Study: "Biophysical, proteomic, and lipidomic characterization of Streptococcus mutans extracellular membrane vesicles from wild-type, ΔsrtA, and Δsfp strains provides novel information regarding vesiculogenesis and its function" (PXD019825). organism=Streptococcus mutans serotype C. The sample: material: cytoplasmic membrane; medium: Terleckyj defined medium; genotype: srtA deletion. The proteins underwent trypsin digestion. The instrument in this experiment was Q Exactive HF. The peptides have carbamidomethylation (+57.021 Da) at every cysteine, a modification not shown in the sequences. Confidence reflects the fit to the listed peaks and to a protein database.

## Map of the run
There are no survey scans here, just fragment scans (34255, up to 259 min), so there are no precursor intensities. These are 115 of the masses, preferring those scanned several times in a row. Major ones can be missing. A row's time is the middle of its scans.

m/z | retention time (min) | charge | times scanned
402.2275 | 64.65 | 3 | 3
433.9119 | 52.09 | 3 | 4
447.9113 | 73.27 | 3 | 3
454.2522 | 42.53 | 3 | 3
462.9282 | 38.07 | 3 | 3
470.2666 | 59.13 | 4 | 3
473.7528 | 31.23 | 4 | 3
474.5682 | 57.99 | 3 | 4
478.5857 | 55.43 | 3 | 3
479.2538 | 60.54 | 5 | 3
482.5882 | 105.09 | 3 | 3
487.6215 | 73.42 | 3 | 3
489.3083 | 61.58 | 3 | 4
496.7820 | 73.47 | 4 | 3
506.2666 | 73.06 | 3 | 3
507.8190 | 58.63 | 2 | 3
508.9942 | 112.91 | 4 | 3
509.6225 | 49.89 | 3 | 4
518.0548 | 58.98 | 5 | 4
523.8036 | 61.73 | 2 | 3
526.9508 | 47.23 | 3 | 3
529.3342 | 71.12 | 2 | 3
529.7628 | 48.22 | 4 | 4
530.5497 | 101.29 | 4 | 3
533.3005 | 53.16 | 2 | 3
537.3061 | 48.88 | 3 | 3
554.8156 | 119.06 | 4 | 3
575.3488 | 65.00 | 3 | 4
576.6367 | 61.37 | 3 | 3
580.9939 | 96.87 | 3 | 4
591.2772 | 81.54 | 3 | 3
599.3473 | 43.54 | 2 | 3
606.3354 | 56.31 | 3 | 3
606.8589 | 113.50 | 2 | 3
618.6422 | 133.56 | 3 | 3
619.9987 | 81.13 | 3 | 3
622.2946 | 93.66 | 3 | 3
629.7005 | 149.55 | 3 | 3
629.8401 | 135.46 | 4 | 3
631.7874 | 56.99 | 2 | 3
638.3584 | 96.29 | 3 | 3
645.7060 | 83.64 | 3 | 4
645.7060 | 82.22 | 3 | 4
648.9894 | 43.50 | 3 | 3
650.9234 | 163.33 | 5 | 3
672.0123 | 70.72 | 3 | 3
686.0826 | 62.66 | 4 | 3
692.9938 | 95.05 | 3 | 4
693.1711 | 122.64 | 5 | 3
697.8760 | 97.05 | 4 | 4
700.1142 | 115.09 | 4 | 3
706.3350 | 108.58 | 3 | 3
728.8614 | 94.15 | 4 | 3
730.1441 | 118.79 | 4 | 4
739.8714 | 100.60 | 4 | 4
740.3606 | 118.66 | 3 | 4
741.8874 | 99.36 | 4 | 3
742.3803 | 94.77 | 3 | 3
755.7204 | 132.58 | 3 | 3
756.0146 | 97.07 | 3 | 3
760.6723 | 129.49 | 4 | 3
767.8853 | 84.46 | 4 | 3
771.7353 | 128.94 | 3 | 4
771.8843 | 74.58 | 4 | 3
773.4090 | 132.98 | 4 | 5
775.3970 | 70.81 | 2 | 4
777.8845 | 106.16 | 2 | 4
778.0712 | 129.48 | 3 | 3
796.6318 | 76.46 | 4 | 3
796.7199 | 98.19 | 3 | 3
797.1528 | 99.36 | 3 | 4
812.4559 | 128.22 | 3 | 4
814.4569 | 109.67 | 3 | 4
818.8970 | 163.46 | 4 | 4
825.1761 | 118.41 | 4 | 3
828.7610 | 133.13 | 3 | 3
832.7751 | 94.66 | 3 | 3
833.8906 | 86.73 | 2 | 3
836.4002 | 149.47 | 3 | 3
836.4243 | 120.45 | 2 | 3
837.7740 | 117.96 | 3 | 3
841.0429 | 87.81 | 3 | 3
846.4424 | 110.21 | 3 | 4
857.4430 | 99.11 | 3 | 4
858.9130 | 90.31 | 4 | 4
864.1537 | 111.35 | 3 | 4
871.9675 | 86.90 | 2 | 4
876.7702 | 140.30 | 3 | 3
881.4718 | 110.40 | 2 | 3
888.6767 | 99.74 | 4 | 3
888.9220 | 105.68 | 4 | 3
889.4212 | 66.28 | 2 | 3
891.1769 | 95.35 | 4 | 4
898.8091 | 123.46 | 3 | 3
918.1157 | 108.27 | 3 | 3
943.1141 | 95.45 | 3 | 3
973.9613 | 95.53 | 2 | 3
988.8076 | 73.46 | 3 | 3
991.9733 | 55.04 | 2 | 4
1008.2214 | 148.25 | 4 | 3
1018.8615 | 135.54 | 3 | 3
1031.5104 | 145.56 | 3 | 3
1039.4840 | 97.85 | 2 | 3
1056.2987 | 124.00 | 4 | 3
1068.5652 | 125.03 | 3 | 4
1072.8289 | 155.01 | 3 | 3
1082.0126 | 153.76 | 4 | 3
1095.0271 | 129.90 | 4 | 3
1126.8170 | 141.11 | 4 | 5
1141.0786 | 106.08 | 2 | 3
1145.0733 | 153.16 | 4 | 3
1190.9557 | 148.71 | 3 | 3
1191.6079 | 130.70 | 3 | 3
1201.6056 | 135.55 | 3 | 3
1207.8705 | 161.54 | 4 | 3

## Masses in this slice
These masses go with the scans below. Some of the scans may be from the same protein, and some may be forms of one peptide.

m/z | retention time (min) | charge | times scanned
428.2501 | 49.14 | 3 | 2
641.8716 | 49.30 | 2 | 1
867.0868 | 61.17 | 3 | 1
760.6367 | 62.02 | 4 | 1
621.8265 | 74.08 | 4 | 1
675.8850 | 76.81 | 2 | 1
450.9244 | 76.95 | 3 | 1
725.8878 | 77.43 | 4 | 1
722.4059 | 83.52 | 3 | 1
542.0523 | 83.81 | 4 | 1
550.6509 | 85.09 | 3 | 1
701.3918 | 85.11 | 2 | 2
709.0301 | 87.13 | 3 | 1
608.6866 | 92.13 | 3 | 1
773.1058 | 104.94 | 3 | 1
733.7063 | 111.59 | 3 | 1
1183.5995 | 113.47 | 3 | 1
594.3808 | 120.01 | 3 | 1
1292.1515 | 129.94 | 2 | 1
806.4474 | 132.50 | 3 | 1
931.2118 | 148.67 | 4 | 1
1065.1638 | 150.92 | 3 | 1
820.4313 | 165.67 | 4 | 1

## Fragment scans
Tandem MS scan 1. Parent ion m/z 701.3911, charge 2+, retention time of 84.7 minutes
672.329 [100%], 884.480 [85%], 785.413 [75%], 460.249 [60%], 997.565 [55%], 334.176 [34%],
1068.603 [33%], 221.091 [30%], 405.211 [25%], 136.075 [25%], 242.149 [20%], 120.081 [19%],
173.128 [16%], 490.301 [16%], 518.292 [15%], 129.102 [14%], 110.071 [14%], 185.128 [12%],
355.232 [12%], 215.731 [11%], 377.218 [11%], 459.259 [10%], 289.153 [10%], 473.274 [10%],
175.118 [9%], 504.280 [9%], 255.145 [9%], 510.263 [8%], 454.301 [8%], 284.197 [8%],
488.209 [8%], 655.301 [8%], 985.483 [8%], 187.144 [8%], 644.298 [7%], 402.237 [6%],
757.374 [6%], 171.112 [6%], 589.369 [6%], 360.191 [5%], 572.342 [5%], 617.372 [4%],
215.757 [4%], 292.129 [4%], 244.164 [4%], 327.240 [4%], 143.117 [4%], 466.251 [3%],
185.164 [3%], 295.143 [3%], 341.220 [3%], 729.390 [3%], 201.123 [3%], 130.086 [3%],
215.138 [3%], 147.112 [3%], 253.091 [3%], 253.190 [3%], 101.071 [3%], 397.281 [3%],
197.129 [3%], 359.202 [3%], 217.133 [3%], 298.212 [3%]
Candidate: YGLALVIPDTSPR - very strong, 99%
Source protein: S-formylglutathione hydrolase (fghA, A0AAX1K242)
Interpreted peaks: y1 (175.118); y3 (359.202); y4 (460.249); y6 (672.329); y7 (785.413); y8 (884.480); y9 (997.565); y10 (1068.603); b2 (221.091); b3 (334.176); b4 (405.211); b5 (518.292); y2-NH3 (255.145); y6-NH3 (655.301); a4 (377.218); a5 (490.301); int GL-CO (143.117); int GL (171.112); int LA (185.128); int GLA (242.149); int ALV (284.197); int LAL (298.212); int GLAL (355.232); int LALV (397.281); imm. Y (136.075)

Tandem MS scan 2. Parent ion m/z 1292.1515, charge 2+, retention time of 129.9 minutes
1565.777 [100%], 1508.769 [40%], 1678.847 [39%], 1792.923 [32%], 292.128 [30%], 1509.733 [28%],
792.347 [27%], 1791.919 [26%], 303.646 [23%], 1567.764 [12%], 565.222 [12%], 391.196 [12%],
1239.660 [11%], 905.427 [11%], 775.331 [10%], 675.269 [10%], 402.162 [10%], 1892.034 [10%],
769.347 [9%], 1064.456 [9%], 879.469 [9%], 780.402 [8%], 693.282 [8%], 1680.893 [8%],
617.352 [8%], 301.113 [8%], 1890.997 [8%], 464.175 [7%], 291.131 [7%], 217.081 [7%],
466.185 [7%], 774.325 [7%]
Candidate: TDGQYQVIIGPGDVNFVYDEIIK - very strong, 99%
Source protein: PTS system sucrose-specific EIIBCA component (scrA, P12655)
Interpreted peaks: y5 (617.352); y6 (780.402); y7 (879.469); y10 (1239.660); y13 (1508.769); y14 (1565.777); y15 (1678.847); y16 (1791.919); y17 (1890.997); b2 (217.081); b4 (402.162); b5 (565.222); b6 (693.282); b7 (792.347); b8 (905.427); b6-H2O (675.269); b7-H2O (774.325); b7-NH3 (775.331); int QY (292.128); int DGQ (301.113); int YQV (391.196); int DGQY (464.175); y16 iso1 (1792.923)

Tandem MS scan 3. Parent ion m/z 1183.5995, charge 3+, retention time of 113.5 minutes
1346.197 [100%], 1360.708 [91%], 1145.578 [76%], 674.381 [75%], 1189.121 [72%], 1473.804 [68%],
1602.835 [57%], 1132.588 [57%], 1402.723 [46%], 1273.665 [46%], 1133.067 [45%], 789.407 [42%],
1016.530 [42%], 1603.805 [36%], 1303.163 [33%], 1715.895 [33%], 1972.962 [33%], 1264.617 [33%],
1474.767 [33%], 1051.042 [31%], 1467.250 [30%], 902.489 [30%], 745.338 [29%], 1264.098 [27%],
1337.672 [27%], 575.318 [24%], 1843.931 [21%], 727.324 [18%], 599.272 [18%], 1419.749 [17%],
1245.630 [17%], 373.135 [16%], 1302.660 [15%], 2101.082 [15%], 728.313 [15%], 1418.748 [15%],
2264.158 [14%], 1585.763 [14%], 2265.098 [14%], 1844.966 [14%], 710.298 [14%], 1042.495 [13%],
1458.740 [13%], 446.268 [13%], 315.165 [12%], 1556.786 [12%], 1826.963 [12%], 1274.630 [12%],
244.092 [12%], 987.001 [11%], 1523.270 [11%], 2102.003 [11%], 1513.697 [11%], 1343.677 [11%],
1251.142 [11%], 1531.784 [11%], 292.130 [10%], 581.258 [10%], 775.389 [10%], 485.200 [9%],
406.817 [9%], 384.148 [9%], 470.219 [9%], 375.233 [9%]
Candidate: LTGTNEEISNILYQEQLELSKENLDVEATVR - very strong, 99%
Source protein: a variant or close relative of Histidinol dehydrogenase (hisD, Q8DTQ7)
Interpreted peaks: y3 (375.233); y4 (446.268); y5 (575.318); y6 (674.381); y7 (789.407); y8 (902.489); y9 (1016.530); y10 (1145.578); y11 (1273.665); y12 (1360.708); y13 (1473.804); y14 (1602.835); y15 (1715.895); y17(2+) (987.001); y18 (2101.082); y18(2+) (1051.042); y19 (2264.158); y19(2+) (1132.588); y20(2+) (1189.121); y22(2+) (1302.660); y23(2+) (1346.197); y24(2+) (1402.723); y25(2+) (1467.250); y26(2+) (1531.784); b7 (745.338); y12-NH3 (1343.677); y16-NH3 (1826.963); y23-NH3(2+) (1337.672); y25-NH3(2+) (1458.740); y26-NH3(2+) (1523.270); b5-NH3 (470.219); b6-NH3 (599.272); b7-H2O (727.324); b7-NH3 (728.313); int NE (244.092); int YQ (292.130); int ISN (315.165); int NEE (373.135); y22(2+) iso1 (1303.163)

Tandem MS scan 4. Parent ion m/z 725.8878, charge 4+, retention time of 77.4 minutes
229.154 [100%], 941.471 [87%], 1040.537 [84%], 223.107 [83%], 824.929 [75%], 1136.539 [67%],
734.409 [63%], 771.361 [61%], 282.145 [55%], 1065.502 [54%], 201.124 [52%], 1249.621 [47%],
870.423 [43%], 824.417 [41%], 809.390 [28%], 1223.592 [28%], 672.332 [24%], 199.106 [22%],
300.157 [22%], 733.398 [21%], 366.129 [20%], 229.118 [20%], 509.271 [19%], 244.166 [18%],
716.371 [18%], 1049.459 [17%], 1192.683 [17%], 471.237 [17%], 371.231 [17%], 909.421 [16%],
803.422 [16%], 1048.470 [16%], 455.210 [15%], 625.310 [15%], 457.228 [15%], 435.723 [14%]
Candidate: AVNDDKQVAVLVPTTVLAQQHYNTFK picked at isotope +1 - strong, 90%
Source protein: Transcription-repair-coupling factor (mfd, A0AAX1K1B6)
Interpreted peaks: y4 (509.271); y5 (672.332); y6 (809.390); y8 (1065.502); y9 (1136.539); y10 (1249.621); y10(2+) (625.310); y14(2+) (824.417); b7 (771.361); b8 (870.423); b8(2+) (435.723); b9 (941.471); b9(2+) (471.237); b10 (1040.537); y8-NH3 (1048.470); y12-H2O(2+) (716.371); int PT (199.106); int TV (201.124)

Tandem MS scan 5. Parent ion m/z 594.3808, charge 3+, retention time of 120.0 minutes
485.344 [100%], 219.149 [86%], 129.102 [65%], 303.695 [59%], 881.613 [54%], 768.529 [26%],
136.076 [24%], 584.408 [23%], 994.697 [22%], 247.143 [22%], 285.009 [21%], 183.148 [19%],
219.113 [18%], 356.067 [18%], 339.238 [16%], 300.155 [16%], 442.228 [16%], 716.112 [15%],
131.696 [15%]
Candidate: VFAALADVIILAVPIKK - strong, 90%
Source protein: Prephenate dehydrogenase (IGS65_004185, A0AAX1K4V0)
Interpreted peaks: y4 (485.344); y5 (584.408); y7 (768.529); y8 (881.613); y9 (994.697); b2 (247.143); y1-H2O (129.102); a2 (219.149); int FA (219.113); int LAD (300.155); int PIK (339.238)

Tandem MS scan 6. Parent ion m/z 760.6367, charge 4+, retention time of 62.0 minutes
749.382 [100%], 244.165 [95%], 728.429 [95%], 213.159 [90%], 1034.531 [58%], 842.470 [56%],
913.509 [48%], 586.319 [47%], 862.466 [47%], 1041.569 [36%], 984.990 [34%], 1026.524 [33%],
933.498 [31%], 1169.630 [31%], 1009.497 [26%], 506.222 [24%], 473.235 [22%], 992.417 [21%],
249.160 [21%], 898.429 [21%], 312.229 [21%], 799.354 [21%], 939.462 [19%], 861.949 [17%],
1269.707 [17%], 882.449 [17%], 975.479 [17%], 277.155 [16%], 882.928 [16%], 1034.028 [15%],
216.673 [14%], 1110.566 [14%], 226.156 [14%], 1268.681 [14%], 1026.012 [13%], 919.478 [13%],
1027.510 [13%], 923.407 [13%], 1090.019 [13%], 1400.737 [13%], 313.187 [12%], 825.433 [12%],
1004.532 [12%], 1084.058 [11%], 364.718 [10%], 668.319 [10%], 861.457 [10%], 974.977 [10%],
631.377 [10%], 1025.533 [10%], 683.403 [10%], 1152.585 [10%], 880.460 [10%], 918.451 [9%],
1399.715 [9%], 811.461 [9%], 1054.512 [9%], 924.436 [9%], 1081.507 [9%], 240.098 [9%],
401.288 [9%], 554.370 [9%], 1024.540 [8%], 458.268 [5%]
Candidate: ALQKLEQSQPMAHSVDNASAALYINDPK - very strong, 99%
Source protein: Protease HtpX homolog (htpX, Q93D93)
Interpreted peaks: y2 (244.165); y4 (473.235); y5 (586.319); y6 (749.382); y7 (862.466); y8 (933.498); y9 (1004.532); b3 (313.187); b5 (554.370); b6 (683.403); b7 (811.461); b16(2+) (882.449); b17(2+) (939.462); b18(2+) (974.977); y2-H2O (226.156); b19-H2O(2+) (1009.497); int YIND (506.222); b18(2+) iso1 (975.479)
Another precursor seems to contribute: IVVMDKGHMVQQANPTELLR/3 at m/z 760.40, with b2 (213.159); b3 (312.229); y3 (401.288); y5 (631.377); y6 (728.429); y7 (842.470); y8 (913.509); y9 (1041.569); y10 (1169.630)

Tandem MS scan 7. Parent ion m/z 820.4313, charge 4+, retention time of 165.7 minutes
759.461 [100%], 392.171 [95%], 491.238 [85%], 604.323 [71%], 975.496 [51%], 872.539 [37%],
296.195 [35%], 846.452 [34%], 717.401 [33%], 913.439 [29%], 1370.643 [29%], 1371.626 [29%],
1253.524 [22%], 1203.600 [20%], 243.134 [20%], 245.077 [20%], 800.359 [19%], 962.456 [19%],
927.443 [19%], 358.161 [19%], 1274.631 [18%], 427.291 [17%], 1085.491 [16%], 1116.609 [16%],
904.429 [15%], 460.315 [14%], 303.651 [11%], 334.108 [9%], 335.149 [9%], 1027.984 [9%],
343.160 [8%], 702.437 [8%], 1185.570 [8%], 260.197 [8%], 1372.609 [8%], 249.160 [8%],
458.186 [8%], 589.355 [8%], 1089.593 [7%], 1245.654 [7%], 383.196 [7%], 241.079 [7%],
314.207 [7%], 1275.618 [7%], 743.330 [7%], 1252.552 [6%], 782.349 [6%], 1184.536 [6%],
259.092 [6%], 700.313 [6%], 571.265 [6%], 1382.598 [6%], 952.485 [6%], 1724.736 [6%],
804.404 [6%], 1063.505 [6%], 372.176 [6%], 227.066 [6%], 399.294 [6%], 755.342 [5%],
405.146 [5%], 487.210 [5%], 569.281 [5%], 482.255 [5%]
Candidate: VTLLQNTDEDIHEVAEILEDEIGLETVLK - strong, 90%
Source protein: CRM domain-containing protein (SMU_1800c, Q8DSI5)
Interpreted peaks: y2 (260.197); y4 (460.315); y5 (589.355); y6 (702.437); y7 (759.461); y8 (872.539); y10 (1116.609); y11 (1245.654); y19(3+) (717.401); b3 (314.207); b4 (427.291); b14(2+) (804.404); b16(2+) (904.429); b3-H2O (296.195); a4 (399.294); int EDI (358.161)

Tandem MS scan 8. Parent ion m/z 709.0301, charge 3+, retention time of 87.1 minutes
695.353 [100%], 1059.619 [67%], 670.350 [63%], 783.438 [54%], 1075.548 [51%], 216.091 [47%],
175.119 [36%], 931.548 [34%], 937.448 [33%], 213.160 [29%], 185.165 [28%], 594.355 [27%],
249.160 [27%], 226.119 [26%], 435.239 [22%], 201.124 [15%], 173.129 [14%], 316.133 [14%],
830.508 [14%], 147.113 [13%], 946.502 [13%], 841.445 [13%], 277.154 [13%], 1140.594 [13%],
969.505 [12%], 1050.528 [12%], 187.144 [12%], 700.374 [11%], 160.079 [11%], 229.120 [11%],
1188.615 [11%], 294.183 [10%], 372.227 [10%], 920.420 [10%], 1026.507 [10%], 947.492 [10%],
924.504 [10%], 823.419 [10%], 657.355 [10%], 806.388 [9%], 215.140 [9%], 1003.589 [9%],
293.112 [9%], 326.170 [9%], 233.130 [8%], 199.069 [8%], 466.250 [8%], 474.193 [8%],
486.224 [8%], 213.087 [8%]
Candidate: RGDILDIYEINQPYPYR - very strong, 99%
Source protein: Transcription-repair-coupling factor (mfd, A0AAX1K1B6)
Interpreted peaks: y1 (175.119); y3 (435.239); y5 (695.353); y6 (823.419); y7 (937.448); y8 (1050.528); b6 (670.350); b7 (783.438); b8 (946.502); b9 (1075.548); b10 (1188.615); y6-NH3 (806.388); y7-NH3 (920.420); int DI-CO (201.124); int QP (226.119); int DI (229.120); int IY-CO (249.160); int IY (277.154); int YE (293.112)

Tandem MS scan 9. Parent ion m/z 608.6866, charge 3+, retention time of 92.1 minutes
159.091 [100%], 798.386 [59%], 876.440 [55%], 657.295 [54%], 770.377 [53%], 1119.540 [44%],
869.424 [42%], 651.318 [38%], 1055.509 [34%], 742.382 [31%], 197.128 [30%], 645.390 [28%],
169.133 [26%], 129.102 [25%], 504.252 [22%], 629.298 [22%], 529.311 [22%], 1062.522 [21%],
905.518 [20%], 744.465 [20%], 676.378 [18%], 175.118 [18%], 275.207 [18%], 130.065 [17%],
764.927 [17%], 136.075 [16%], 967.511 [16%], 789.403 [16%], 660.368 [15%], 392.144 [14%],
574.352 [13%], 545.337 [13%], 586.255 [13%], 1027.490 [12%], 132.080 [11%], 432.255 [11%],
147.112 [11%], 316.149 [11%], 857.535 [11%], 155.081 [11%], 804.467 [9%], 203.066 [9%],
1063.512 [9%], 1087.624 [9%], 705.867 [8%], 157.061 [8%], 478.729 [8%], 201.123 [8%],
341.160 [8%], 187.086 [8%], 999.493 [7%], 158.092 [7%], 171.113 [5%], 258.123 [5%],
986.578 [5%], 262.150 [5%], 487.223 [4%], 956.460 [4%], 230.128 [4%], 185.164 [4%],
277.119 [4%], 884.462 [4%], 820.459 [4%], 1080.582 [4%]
Candidate: VPVPTGSVTELVAALDKK - moderate, 75%
Interpreted peaks: y1 (147.112); y2 (275.207); y5 (574.352); y6 (645.390); y7 (744.465); y8 (857.535); y9 (986.578); y10 (1087.624); y15(2+) (764.927); b2 (197.128); b10 (967.511); b11 (1080.582); y1-H2O (129.102); b9-H2O (820.459); a2 (169.133)

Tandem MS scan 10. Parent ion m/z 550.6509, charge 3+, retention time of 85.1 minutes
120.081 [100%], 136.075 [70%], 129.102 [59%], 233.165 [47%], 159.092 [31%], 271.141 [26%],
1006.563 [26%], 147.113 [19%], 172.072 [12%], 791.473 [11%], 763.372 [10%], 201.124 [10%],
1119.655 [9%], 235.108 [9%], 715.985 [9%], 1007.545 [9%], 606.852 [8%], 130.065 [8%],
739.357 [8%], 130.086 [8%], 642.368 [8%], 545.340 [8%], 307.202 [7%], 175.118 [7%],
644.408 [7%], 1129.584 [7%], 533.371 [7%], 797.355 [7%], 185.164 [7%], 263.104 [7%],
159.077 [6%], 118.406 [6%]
Candidate: FINGVLSQFVLERK - strong, 90%
Source protein: Transcription antitermination protein NusB (nusB, Q8DSE9)
Interpreted peaks: y1 (147.113); y4 (545.340); y5 (644.408); y6 (791.473); y8 (1006.563); y9 (1119.655); y1-H2O (129.102); y1-NH3 (130.086); a2 (233.165); int NG (172.072); int LS (201.124); int NGV (271.141); imm. F (120.081)

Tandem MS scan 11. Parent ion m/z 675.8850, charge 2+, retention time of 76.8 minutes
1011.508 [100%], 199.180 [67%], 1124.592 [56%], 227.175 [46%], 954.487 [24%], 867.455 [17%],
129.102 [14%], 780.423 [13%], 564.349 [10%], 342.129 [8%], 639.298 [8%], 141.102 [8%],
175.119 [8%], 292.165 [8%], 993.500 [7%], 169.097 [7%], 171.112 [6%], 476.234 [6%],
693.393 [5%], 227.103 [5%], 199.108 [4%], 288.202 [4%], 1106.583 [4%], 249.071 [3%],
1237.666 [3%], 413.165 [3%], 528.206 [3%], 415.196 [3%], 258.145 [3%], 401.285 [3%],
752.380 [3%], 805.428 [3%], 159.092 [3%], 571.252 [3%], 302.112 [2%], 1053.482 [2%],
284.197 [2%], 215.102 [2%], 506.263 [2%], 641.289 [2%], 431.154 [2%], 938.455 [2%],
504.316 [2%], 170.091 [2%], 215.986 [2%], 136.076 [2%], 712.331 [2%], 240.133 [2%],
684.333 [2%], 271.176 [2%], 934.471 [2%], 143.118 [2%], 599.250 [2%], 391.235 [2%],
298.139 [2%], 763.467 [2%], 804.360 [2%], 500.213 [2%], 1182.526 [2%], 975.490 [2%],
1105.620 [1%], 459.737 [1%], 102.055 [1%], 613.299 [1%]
Candidate: LLIGSSSEYILR - very strong, 99%
Source protein: Universal stress protein (IGS65_009305, A0AAX1K329)
Interpreted peaks: y1 (175.119); y2 (288.202); y3 (401.285); y4 (564.349); y5 (693.393); y6 (780.423); y7 (867.455); y8 (954.487); y9 (1011.508); y10 (1124.592); y11 (1237.666); b2 (227.175); y2-NH3 (271.176); y9-H2O (993.500); y10-H2O (1106.583); a2 (199.180); int IG-CO (143.118); int IG (171.112); int IGS-H2O (240.133); int IGS (258.145); int LIG (284.197); imm. E (102.055); imm. Y (136.076)

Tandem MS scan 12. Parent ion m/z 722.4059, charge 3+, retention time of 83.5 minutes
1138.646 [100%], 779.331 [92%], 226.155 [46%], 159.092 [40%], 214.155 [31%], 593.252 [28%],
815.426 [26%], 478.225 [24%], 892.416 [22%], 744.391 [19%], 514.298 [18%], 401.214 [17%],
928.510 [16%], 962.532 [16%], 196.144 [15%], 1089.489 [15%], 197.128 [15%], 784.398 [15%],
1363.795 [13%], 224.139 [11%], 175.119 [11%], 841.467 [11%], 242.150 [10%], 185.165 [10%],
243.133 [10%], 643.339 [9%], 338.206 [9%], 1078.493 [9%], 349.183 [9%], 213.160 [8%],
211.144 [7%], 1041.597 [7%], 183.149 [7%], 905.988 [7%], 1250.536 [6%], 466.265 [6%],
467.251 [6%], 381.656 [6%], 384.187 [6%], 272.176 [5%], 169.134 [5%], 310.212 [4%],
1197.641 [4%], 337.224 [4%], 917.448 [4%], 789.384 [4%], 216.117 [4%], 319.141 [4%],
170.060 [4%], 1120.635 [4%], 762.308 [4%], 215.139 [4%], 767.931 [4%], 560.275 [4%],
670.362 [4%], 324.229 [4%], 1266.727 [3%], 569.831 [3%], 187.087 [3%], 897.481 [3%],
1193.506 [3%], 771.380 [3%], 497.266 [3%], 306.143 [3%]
Candidate: QIIEFGNPKPLLATEIPER - very strong, 99%
Source protein: Universal stress protein (IGS65_009305, A0AAX1K329)
Interpreted peaks: y1 (175.119); y3 (401.214); y4 (514.298); y5 (643.339); y6 (744.391); y7 (815.426); y8 (928.510); y9 (1041.597); y10 (1138.646); y10(2+) (569.831); y12 (1363.795); y14(2+) (767.931); y15(2+) (841.467); y16(2+) (905.988); y17(2+) (962.532); b2 (242.150); y3-NH3 (384.187); y10-H2O (1120.635); y16-NH3(2+) (897.481); b2-H2O (224.139); b3-H2O (337.224); b3-NH3 (338.206); b4-H2O (466.265); b4-NH3 (467.251); b6-H2O (670.362); b7-H2O (784.398); a2 (214.155); int PL-CO (183.149); int PL (211.144); int IE-CO (215.139); int PK (226.155); int IE (243.133); int FGN (319.141); int PLL (324.229)
Another precursor seems to contribute: VLAEM[Oxidation]TQQGDWIWDESSR/3 at m/z 723.00, with b2 (213.160); y3 (349.183); y4 (478.225); b5 (560.275); y5 (593.252); y6 (779.331); b7 (789.384); y7 (892.416); y8 (1078.493); b10 (1089.489); y10 (1250.536)

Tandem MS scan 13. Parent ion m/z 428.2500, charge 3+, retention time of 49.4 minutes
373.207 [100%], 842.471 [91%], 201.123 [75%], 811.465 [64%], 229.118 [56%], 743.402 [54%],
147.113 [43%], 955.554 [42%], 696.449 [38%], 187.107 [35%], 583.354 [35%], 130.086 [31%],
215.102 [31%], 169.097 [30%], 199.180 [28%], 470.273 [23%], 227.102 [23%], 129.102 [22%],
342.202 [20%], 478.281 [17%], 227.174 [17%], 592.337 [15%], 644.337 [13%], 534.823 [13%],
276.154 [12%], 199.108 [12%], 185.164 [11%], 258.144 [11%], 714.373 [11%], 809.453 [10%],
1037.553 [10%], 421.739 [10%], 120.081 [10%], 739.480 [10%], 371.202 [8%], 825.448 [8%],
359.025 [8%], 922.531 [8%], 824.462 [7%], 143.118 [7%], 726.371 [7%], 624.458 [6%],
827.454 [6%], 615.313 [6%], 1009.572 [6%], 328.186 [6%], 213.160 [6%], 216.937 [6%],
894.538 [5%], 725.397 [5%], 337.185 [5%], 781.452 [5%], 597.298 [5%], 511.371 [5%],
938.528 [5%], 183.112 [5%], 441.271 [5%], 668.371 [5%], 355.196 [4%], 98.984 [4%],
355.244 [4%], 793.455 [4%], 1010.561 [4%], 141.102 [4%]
Candidate: VDLLVVRDPEK - very strong, 99%
Source protein: Universal stress protein (IGS65_009305, A0AAX1K329)
Interpreted peaks: y1 (147.113); y2 (276.154); y3 (373.207); y3(2+) (187.107); y5 (644.337); y6 (743.402); y7 (842.471); y7(2+) (421.739); y8 (955.554); y8(2+) (478.281); y9(2+) (534.823); y10(2+) (592.337); b2 (215.102); b3 (328.186); b4 (441.271); y1-H2O (129.102); y1-NH3 (130.086); y2-H2O (258.144); y3-H2O (355.196); y6-H2O (725.397); y6-NH3 (726.371); y7-H2O (824.462); y7-NH3 (825.448); y8-NH3 (938.528); int LV-CO (185.164); int PE-CO (199.108); int LL-CO (199.180); int DL-CO (201.123); int LV (213.160); int PE (227.102); int LL (227.174); int DL (229.118); int DLL (342.202); int VVR (355.244); int VRD (371.202); int VVRD (470.273)

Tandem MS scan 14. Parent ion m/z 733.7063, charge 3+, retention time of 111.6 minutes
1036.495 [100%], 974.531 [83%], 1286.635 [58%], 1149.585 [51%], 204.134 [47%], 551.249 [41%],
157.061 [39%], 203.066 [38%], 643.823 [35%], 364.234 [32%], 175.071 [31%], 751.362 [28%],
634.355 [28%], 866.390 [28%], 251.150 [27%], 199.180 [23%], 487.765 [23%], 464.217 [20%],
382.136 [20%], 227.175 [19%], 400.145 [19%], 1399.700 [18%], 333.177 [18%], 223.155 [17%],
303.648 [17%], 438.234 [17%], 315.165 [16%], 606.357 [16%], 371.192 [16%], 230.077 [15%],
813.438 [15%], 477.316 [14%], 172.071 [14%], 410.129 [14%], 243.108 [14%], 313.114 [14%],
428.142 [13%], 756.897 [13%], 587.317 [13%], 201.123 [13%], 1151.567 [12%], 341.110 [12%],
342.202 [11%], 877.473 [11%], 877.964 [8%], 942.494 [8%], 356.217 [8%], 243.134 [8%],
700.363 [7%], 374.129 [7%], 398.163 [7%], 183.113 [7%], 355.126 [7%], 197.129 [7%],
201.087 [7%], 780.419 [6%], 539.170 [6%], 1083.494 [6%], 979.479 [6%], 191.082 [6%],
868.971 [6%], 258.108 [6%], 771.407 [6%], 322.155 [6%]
Candidate: SDNGAEILIHIGIDTVSMEGK - very strong, 99%
Source protein: PTS system sucrose-specific EIIBCA component (scrA, P12655)
Interpreted peaks: y2 (204.134); y3 (333.177); y4 (464.217); y5 (551.249); y7 (751.362); y8 (866.390); y9 (979.479); y10 (1036.495); y11 (1149.585); y12 (1286.635); y12(2+) (643.823); y13 (1399.700); y13(2+) (700.363); y14(2+) (756.897); y15(2+) (813.438); y16(2+) (877.964); b2 (203.066); b4 (374.129); y3-H2O (315.165); y16-H2O(2+) (868.971); b5-NH3 (428.142); a2 (175.071); int NG (172.071); int TV-H2O (183.113); int IL-CO (199.180); int AE (201.087); int TV (201.123); int IH-CO (223.155); int IL (227.175); int DN (230.077); int NGA (243.108); int EI (243.134); int IH (251.150); int GAE (258.108); int EIL (356.217); int LIH (364.234); int GAEI (371.192); int ILIH (477.316)

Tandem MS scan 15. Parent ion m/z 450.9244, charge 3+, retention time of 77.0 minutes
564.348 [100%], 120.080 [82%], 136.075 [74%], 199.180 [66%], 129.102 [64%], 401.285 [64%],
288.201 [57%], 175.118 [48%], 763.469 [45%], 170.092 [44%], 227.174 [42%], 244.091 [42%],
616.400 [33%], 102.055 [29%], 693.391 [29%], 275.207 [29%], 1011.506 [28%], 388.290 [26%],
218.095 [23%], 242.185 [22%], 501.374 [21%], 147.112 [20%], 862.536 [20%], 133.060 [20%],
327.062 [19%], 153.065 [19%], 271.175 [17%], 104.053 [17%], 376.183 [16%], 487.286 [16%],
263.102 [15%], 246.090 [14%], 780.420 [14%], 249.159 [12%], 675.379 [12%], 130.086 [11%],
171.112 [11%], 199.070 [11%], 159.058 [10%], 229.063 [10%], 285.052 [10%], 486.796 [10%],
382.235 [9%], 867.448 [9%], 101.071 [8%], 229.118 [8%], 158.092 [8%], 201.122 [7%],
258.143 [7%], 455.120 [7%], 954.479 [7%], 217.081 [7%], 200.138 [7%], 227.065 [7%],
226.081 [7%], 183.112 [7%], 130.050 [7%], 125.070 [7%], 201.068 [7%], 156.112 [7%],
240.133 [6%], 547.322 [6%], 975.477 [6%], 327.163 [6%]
The same neutral mass as scan 11, at another charge and at about the same time. Shared peaks include scan 11's y2, y3, y4, y5, y6, y7, y8 and y9.
Candidate: LLIGSSSEYILR - very strong, 99%
Source protein: Universal stress protein (IGS65_009305, A0AAX1K329)
Interpreted peaks: y1 (175.118); y2 (288.201); y3 (401.285); y4 (564.348); y5 (693.391); y6 (780.420); y7 (867.448); y8 (954.479); y9 (1011.506); b2 (227.174); y1-NH3 (158.092); y2-NH3 (271.175); y4-NH3 (547.322); y5-H2O (675.379); a2 (199.180); int IG (171.112); int SE-H2O (199.070); int SE (217.081); int IGS-H2O (240.133); int IGS (258.143); imm. E (102.055); imm. Y (136.075)
Another precursor seems to contribute: NMDQVFDILKK/3 at m/z 450.91, with y1 (147.112); b2 (246.090); y2 (275.207); y3 (388.290); y4 (501.374); y5 (616.400); y6 (763.469); y7 (862.536)

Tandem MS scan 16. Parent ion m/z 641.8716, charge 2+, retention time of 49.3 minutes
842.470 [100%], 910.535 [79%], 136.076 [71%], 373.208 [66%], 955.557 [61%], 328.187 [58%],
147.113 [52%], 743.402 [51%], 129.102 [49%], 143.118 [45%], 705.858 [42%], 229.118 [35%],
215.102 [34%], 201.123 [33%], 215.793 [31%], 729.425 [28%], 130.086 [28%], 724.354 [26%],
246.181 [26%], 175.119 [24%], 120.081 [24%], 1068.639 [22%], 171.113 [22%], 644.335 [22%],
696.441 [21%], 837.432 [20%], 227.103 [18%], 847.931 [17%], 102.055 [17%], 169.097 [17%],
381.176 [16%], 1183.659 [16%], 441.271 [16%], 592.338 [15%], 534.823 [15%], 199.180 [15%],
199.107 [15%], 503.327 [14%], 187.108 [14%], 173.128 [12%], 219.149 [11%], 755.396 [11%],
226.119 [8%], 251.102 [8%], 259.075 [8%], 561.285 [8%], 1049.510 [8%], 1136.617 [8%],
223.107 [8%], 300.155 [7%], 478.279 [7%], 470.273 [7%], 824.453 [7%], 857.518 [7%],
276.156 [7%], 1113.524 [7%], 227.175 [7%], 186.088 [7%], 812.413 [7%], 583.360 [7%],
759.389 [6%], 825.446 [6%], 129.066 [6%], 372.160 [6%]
The same neutral mass as scan 13, in a different charge state and at about the same time. Recurring here: that scan's y3, y5, y6, y7, y8, y8(2+), y9(2+) and y10(2+).
Candidate: VDLLVVRDPEK - very strong, 99%
Source protein: Universal stress protein (IGS65_009305, A0AAX1K329)
Interpreted peaks: y1 (147.113); y2 (276.156); y3 (373.208); y5 (644.335); y6 (743.402); y7 (842.470); y8 (955.557); y8(2+) (478.279); y9 (1068.639); y9(2+) (534.823); y10 (1183.659); y10(2+) (592.338); b2 (215.102); b3 (328.187); b4 (441.271); b8 (910.535); y1-H2O (129.102); y1-NH3 (130.086); y7-H2O (824.453); y7-NH3 (825.446); a2 (187.108); int PE-CO (199.107); int LL-CO (199.180); int DL-CO (201.123); int PE (227.103); int LL (227.175); int DL (229.118); int VVRD (470.273); imm. E (102.055)

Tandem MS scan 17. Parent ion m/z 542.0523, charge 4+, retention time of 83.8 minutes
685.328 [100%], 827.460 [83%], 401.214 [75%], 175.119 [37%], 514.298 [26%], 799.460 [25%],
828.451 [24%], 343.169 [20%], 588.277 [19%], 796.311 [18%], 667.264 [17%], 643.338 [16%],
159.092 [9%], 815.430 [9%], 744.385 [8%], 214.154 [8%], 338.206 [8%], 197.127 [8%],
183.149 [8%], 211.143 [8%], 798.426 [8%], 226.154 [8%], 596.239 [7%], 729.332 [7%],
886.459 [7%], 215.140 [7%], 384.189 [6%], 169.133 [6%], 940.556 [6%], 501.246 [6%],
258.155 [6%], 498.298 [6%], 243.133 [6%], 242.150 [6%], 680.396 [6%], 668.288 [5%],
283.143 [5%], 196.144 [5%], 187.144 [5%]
The same neutral mass as scan 12, at another charge and at about the same time. The peaks in common include that scan's b2, y1, y3, y4, y5, y6 and y7.
Candidate: QIIEFGNPKPLLATEIPER - strong, 90%
Source protein: Universal stress protein (IGS65_009305, A0AAX1K329)
Interpreted peaks: y1 (175.119); y3 (401.214); y4 (514.298); y5 (643.338); y6 (744.385); y7 (815.430); b2 (242.150); y3-NH3 (384.189); b3-NH3 (338.206); a2 (214.154)
Another precursor seems to contribute: IRIDLSEIPSYYR/3 at m/z 542.29, with y3 (501.246); y4 (588.277); y5 (685.328); b7 (827.460)

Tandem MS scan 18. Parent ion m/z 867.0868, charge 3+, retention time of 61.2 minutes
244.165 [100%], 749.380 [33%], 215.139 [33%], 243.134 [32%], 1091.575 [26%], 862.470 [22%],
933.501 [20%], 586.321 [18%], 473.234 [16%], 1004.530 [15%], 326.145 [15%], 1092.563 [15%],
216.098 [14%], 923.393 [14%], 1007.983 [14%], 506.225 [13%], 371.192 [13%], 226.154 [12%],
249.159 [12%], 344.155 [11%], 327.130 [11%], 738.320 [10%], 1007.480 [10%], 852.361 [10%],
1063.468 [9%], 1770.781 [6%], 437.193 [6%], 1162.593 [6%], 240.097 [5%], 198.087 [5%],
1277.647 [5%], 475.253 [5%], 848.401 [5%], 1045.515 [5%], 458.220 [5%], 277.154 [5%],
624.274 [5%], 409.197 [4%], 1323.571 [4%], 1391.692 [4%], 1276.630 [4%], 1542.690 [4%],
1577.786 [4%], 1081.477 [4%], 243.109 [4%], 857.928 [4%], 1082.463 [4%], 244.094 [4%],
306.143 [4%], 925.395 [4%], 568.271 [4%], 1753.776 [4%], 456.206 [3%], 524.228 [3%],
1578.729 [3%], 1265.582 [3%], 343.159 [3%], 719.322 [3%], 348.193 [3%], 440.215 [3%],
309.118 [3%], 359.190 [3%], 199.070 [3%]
Against scan 6, the neutral mass is about 440.28 Da lighter. The peaks in common include scan 6's y2, y4, y5, y6, y7, y8 and y9. Shifted by that mass, divided by the ion's charge: scan 6's b7 to 371.192 (b3 here), b17(2+) to 719.322 (b13(2+) here).
Candidate: LEQSQPMAHSVDNASAALYINDPK - very strong, 99%
Source protein: Protease HtpX homolog (htpX, Q93D93)
Interpreted peaks: y2 (244.165); y3 (359.190); y4 (473.234); y5 (586.321); y6 (749.380); y7 (862.470); y8 (933.501); y9 (1004.530); y10 (1091.575); y11 (1162.593); y12 (1276.630); y13 (1391.692); y15 (1577.786); y16(2+) (857.928); b2 (243.134); b3 (371.192); b4 (458.220); b13(2+) (719.322); b19(2+) (1007.480); y2-H2O (226.154); y4-NH3 (456.206); b4-H2O (440.215); b5-H2O (568.271); a2 (215.139); int QS-H2O (198.087); int QS (216.098); int LY-CO (249.159); int LY (277.154); int QSQ-H2O (326.145); int NDP (327.130); int IND (343.159); int QSQ (344.155); int ALY (348.193); int PMAH (437.193); int YIND (506.225); int PMAHS (524.228); b19(2+) iso1 (1007.983)

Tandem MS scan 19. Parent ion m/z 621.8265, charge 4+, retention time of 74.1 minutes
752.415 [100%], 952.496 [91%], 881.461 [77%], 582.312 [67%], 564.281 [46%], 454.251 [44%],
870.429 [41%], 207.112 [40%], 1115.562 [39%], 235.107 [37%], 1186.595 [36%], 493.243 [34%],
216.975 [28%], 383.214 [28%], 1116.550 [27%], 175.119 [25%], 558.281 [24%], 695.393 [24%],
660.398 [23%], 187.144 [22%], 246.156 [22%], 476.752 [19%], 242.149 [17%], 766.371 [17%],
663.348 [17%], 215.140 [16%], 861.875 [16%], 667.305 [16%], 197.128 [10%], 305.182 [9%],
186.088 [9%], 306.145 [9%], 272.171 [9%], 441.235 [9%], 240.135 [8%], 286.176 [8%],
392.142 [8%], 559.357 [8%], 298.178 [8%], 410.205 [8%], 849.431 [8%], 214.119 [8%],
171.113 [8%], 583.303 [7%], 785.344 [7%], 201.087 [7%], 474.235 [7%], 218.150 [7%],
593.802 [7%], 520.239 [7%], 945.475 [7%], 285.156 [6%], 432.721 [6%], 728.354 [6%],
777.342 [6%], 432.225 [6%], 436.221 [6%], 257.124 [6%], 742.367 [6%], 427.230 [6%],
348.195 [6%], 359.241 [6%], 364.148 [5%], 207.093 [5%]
Candidate: AAVNAAEKDITTLAYAEGLQAHAR - very strong, 99%
Source protein: Histidinol dehydrogenase (hisD, Q8DTQ7)
Interpreted peaks: y1 (175.119); y2 (246.156); y3 (383.214); y4 (454.251); y5 (582.312); y6 (695.393); y7 (752.415); y8 (881.461); y8(2+) (441.235); y9 (952.496); y9(2+) (476.752); y10 (1115.562); y10(2+) (558.281); y11 (1186.595); y11(2+) (593.802); b3 (242.149); b5 (427.230); b9 (870.429); y8-H2O(2+) (432.225); y8-NH3(2+) (432.721); b5-NH3 (410.205); int AV (171.113); int NA (186.088); int IT-CO (187.144); int IT-H2O (197.128); int AE (201.087); int AY-CO (207.112); int VN (214.119); int IT (215.140); int AY (235.107); int NAA (257.124); int AVN (285.156); int TLA (286.176); int AYA (306.145); int YAE (364.148)

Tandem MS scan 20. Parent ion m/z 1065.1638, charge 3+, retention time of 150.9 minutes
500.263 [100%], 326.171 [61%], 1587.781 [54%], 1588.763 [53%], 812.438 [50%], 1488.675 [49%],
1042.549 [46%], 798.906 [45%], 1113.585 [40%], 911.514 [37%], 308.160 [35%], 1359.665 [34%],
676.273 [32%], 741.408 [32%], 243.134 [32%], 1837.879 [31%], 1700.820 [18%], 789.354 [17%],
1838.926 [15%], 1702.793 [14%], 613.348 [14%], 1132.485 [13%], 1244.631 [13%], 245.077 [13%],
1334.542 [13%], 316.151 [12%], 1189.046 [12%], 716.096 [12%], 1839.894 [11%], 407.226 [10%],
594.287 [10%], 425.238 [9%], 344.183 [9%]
Candidate: EITVDEMPDYYHIVEDMAMVAQIPMPR - very strong, 99%
Source protein: Protease HtpX homolog (htpX, Q93D93)
Interpreted peaks: y4 (500.263); y5 (613.348); y6 (741.408); y7 (812.438); y8 (911.514); y9 (1042.549); y10 (1113.585); y11 (1244.631); y12 (1359.665); y13 (1488.675); y14 (1587.781); y15 (1700.820); y16 (1837.879); b2 (243.134); b3 (344.183); b3-H2O (326.171); b4-H2O (425.238); int DE (245.077); int TVD (316.151); int PDYYH (676.273); int PDYYHI (789.354)

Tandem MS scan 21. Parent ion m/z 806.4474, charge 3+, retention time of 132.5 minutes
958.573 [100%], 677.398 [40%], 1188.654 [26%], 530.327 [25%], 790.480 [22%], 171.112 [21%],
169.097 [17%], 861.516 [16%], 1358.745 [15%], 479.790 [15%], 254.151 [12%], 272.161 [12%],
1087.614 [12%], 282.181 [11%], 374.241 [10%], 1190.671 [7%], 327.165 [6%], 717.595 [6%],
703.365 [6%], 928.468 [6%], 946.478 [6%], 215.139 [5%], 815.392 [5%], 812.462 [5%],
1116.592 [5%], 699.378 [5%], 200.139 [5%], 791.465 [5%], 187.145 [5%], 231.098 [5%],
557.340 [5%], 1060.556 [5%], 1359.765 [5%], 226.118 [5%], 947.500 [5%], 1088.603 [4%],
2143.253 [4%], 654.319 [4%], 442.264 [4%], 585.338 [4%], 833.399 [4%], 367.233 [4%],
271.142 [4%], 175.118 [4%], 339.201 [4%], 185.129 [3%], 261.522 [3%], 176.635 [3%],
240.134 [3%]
Candidate: GLSSSSGVSALLGITEPALFGVNLK - very strong, 99%
Source protein: PTS system sucrose-specific EIIBCA component (scrA, P12655)
Interpreted peaks: y3 (374.241); y5 (530.327); y6 (677.398); y6(2+) (339.201); y7 (790.480); y8 (861.516); y9 (958.573); y9(2+) (479.790); y10 (1087.614); y11 (1188.654); y13 (1358.745); b2 (171.112); b10 (833.399); b11 (946.478); b13 (1116.592); b3-H2O (240.134); b4-H2O (327.165); b10-H2O (815.392); b11-H2O (928.468); int PA (169.097); int AL (185.129); int IT-CO (187.145); int IT (215.139); int TE (231.098); int SAL-H2O (254.151); int GVN (271.142); int SAL (272.161); int PAL (282.181); int PALFGV (585.338)

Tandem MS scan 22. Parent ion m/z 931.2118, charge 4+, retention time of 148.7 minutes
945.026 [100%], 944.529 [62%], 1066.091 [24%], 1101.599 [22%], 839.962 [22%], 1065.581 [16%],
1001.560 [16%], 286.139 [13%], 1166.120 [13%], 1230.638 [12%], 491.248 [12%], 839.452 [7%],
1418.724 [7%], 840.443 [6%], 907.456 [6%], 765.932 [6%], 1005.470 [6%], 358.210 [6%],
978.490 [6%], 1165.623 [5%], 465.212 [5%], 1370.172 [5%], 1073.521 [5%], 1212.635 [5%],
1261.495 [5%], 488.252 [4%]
Candidate: FAYTYDKNEEEEAELPLFLLTLIQ[Deamidated]GVSDCRR picked at isotope +1 - weak, 45% / FAYTYDKNEEEEAELPLFLLTLIQGVSDCRR picked at isotope +2 - very weak, 35% / FAYTYDKN[Deamidated]EEEEAELPLFLLTLIQGVSDCRR picked at isotope +1 - very weak, 5%
A deamidated peptide is hard to tell from a heavier isotope of the unmodified one.
Source protein: Transcription antitermination protein NusB (nusB, Q8DSE9)
Interpreted peaks (best match): y3 (491.248); y12 (1418.724); y14(2+) (839.962); y16(2+) (945.026); y17(2+) (1001.560); y18(2+) (1066.091); y19(2+) (1101.599); y20(2+) (1166.120); y21(2+) (1230.638); y9-H2O (1073.521); b4-H2O (465.212); int Q[Deamidated]GV (286.139); int PLF (358.210)

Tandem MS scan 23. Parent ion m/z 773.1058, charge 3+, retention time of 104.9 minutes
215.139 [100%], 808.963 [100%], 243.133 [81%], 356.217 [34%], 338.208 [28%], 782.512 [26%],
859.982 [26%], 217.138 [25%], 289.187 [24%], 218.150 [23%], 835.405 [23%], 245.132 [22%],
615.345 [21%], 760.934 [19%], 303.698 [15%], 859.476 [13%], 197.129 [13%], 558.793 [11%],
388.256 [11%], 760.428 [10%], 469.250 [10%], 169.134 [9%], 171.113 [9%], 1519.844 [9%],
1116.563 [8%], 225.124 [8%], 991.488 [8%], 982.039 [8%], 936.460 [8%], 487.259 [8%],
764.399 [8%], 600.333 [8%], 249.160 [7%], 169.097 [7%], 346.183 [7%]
Candidate: EIIMITPPQEHFVPAILVAAK - very strong, 99%
Source protein: Histidinol dehydrogenase (hisD, Q8DTQ7)
Interpreted peaks: y2 (218.150); y3 (289.187); y4 (388.256); y8 (782.512); y14 (1519.844); y14(2+) (760.428); y15(2+) (808.963); y16(2+) (859.476); b2 (243.133); b3 (356.217); b4 (487.259); b5 (600.333); b2-H2O (225.124); b3-H2O (338.208); b4-H2O (469.250); a2 (215.139); int PA (169.097); int VP-CO (169.134); int VA (171.113); int VP (197.129); int IM-CO (217.138); int IM (245.132); y16(2+) iso1 (859.982)

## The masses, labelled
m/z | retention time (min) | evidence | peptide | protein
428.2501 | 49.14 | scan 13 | VDLLVVRDPEK | Universal stress protein (A0AAX1K329)
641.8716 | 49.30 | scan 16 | VDLLVVRDPEK | Universal stress protein (A0AAX1K329)
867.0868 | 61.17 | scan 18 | LEQSQPMAHSVDNASAALYINDPK | htpX
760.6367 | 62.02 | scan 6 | ALQKLEQSQPMAHSVDNASAALYINDPK | htpX
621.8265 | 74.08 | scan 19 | AAVNAAEKDITTLAYAEGLQAHAR | hisD
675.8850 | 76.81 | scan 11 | LLIGSSSEYILR | Universal stress protein (A0AAX1K329)
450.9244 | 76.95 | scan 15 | LLIGSSSEYILR | Universal stress protein (A0AAX1K329)
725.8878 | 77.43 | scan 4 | AVNDDKQVAVLVPTTVLAQQHYNTFK picked at isotope +1 | mfd
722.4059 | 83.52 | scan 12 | QIIEFGNPKPLLATEIPER | Universal stress protein (A0AAX1K329)
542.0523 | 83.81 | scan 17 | QIIEFGNPKPLLATEIPER | Universal stress protein (A0AAX1K329)
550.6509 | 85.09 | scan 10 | FINGVLSQFVLERK | nusB
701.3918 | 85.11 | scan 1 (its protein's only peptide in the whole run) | YGLALVIPDTSPR | fghA (rests on one peptide)
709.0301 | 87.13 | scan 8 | RGDILDIYEINQPYPYR | mfd
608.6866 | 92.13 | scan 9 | VPVPTGSVTELVAALDKK (uncertain) | -
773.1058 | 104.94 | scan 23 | EIIMITPPQEHFVPAILVAAK | hisD
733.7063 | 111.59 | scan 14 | SDNGAEILIHIGIDTVSMEGK | scrA
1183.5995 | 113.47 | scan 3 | LTGTNEEISNILYQEQLELSKENLDVEATVR | a variant or close relative of hisD
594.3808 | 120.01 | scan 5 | VFAALADVIILAVPIKK | Prephenate dehydrogenase (A0AAX1K4V0)
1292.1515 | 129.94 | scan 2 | TDGQYQVIIGPGDVNFVYDEIIK | scrA
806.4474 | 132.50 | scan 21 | GLSSSSGVSALLGITEPALFGVNLK | scrA
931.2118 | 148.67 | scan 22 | FAYTYDKNEEEEAELPLFLLTLIQ[Deamidated]GVSDCRR picked at isotope +1 (uncertain) | nusB
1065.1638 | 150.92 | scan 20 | EITVDEMPDYYHIVEDMAMVAQIPMPR | htpX
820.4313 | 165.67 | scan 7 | VTLLQNTDEDIHEVAEILEDEIGLETVLK | CRM domain-containing protein (Q8DSI5)

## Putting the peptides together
- Scans 2, 14 and 21: 3 peptides of PTS system sucrose-specific EIIBCA component (scrA, P12655). These scans cover residues 56-78, 384-408 and 576-596 of its 664 residues.
- Scans 3, 19 and 23: 3 peptides of Histidinol dehydrogenase (hisD, Q8DTQ7) or of its close relatives.
- Scans 4 and 8: 2 peptides of Transcription-repair-coupling factor (mfd, A0AAX1K1B6). These scans cover residues 179-195 and 659-684 of its 1165 residues.
- Scans 6, 18 and 20: 3 peptides of Protease HtpX homolog (htpX, Q93D93). These scans cover residues 73-99 and 247-274 of its 299 residues.
- Scans 10 and 22: 2 peptides of Transcription antitermination protein NusB (nusB, Q8DSE9). These scans cover residues 35-65 and 129-142 of its 142 residues.
- Scans 11, 12, 13, 15, 16 and 17: 3 peptides of Universal stress protein (IGS65_009305, A0AAX1K329). These scans cover residues 85-103, 122-133 and 137-147 of its 149 residues.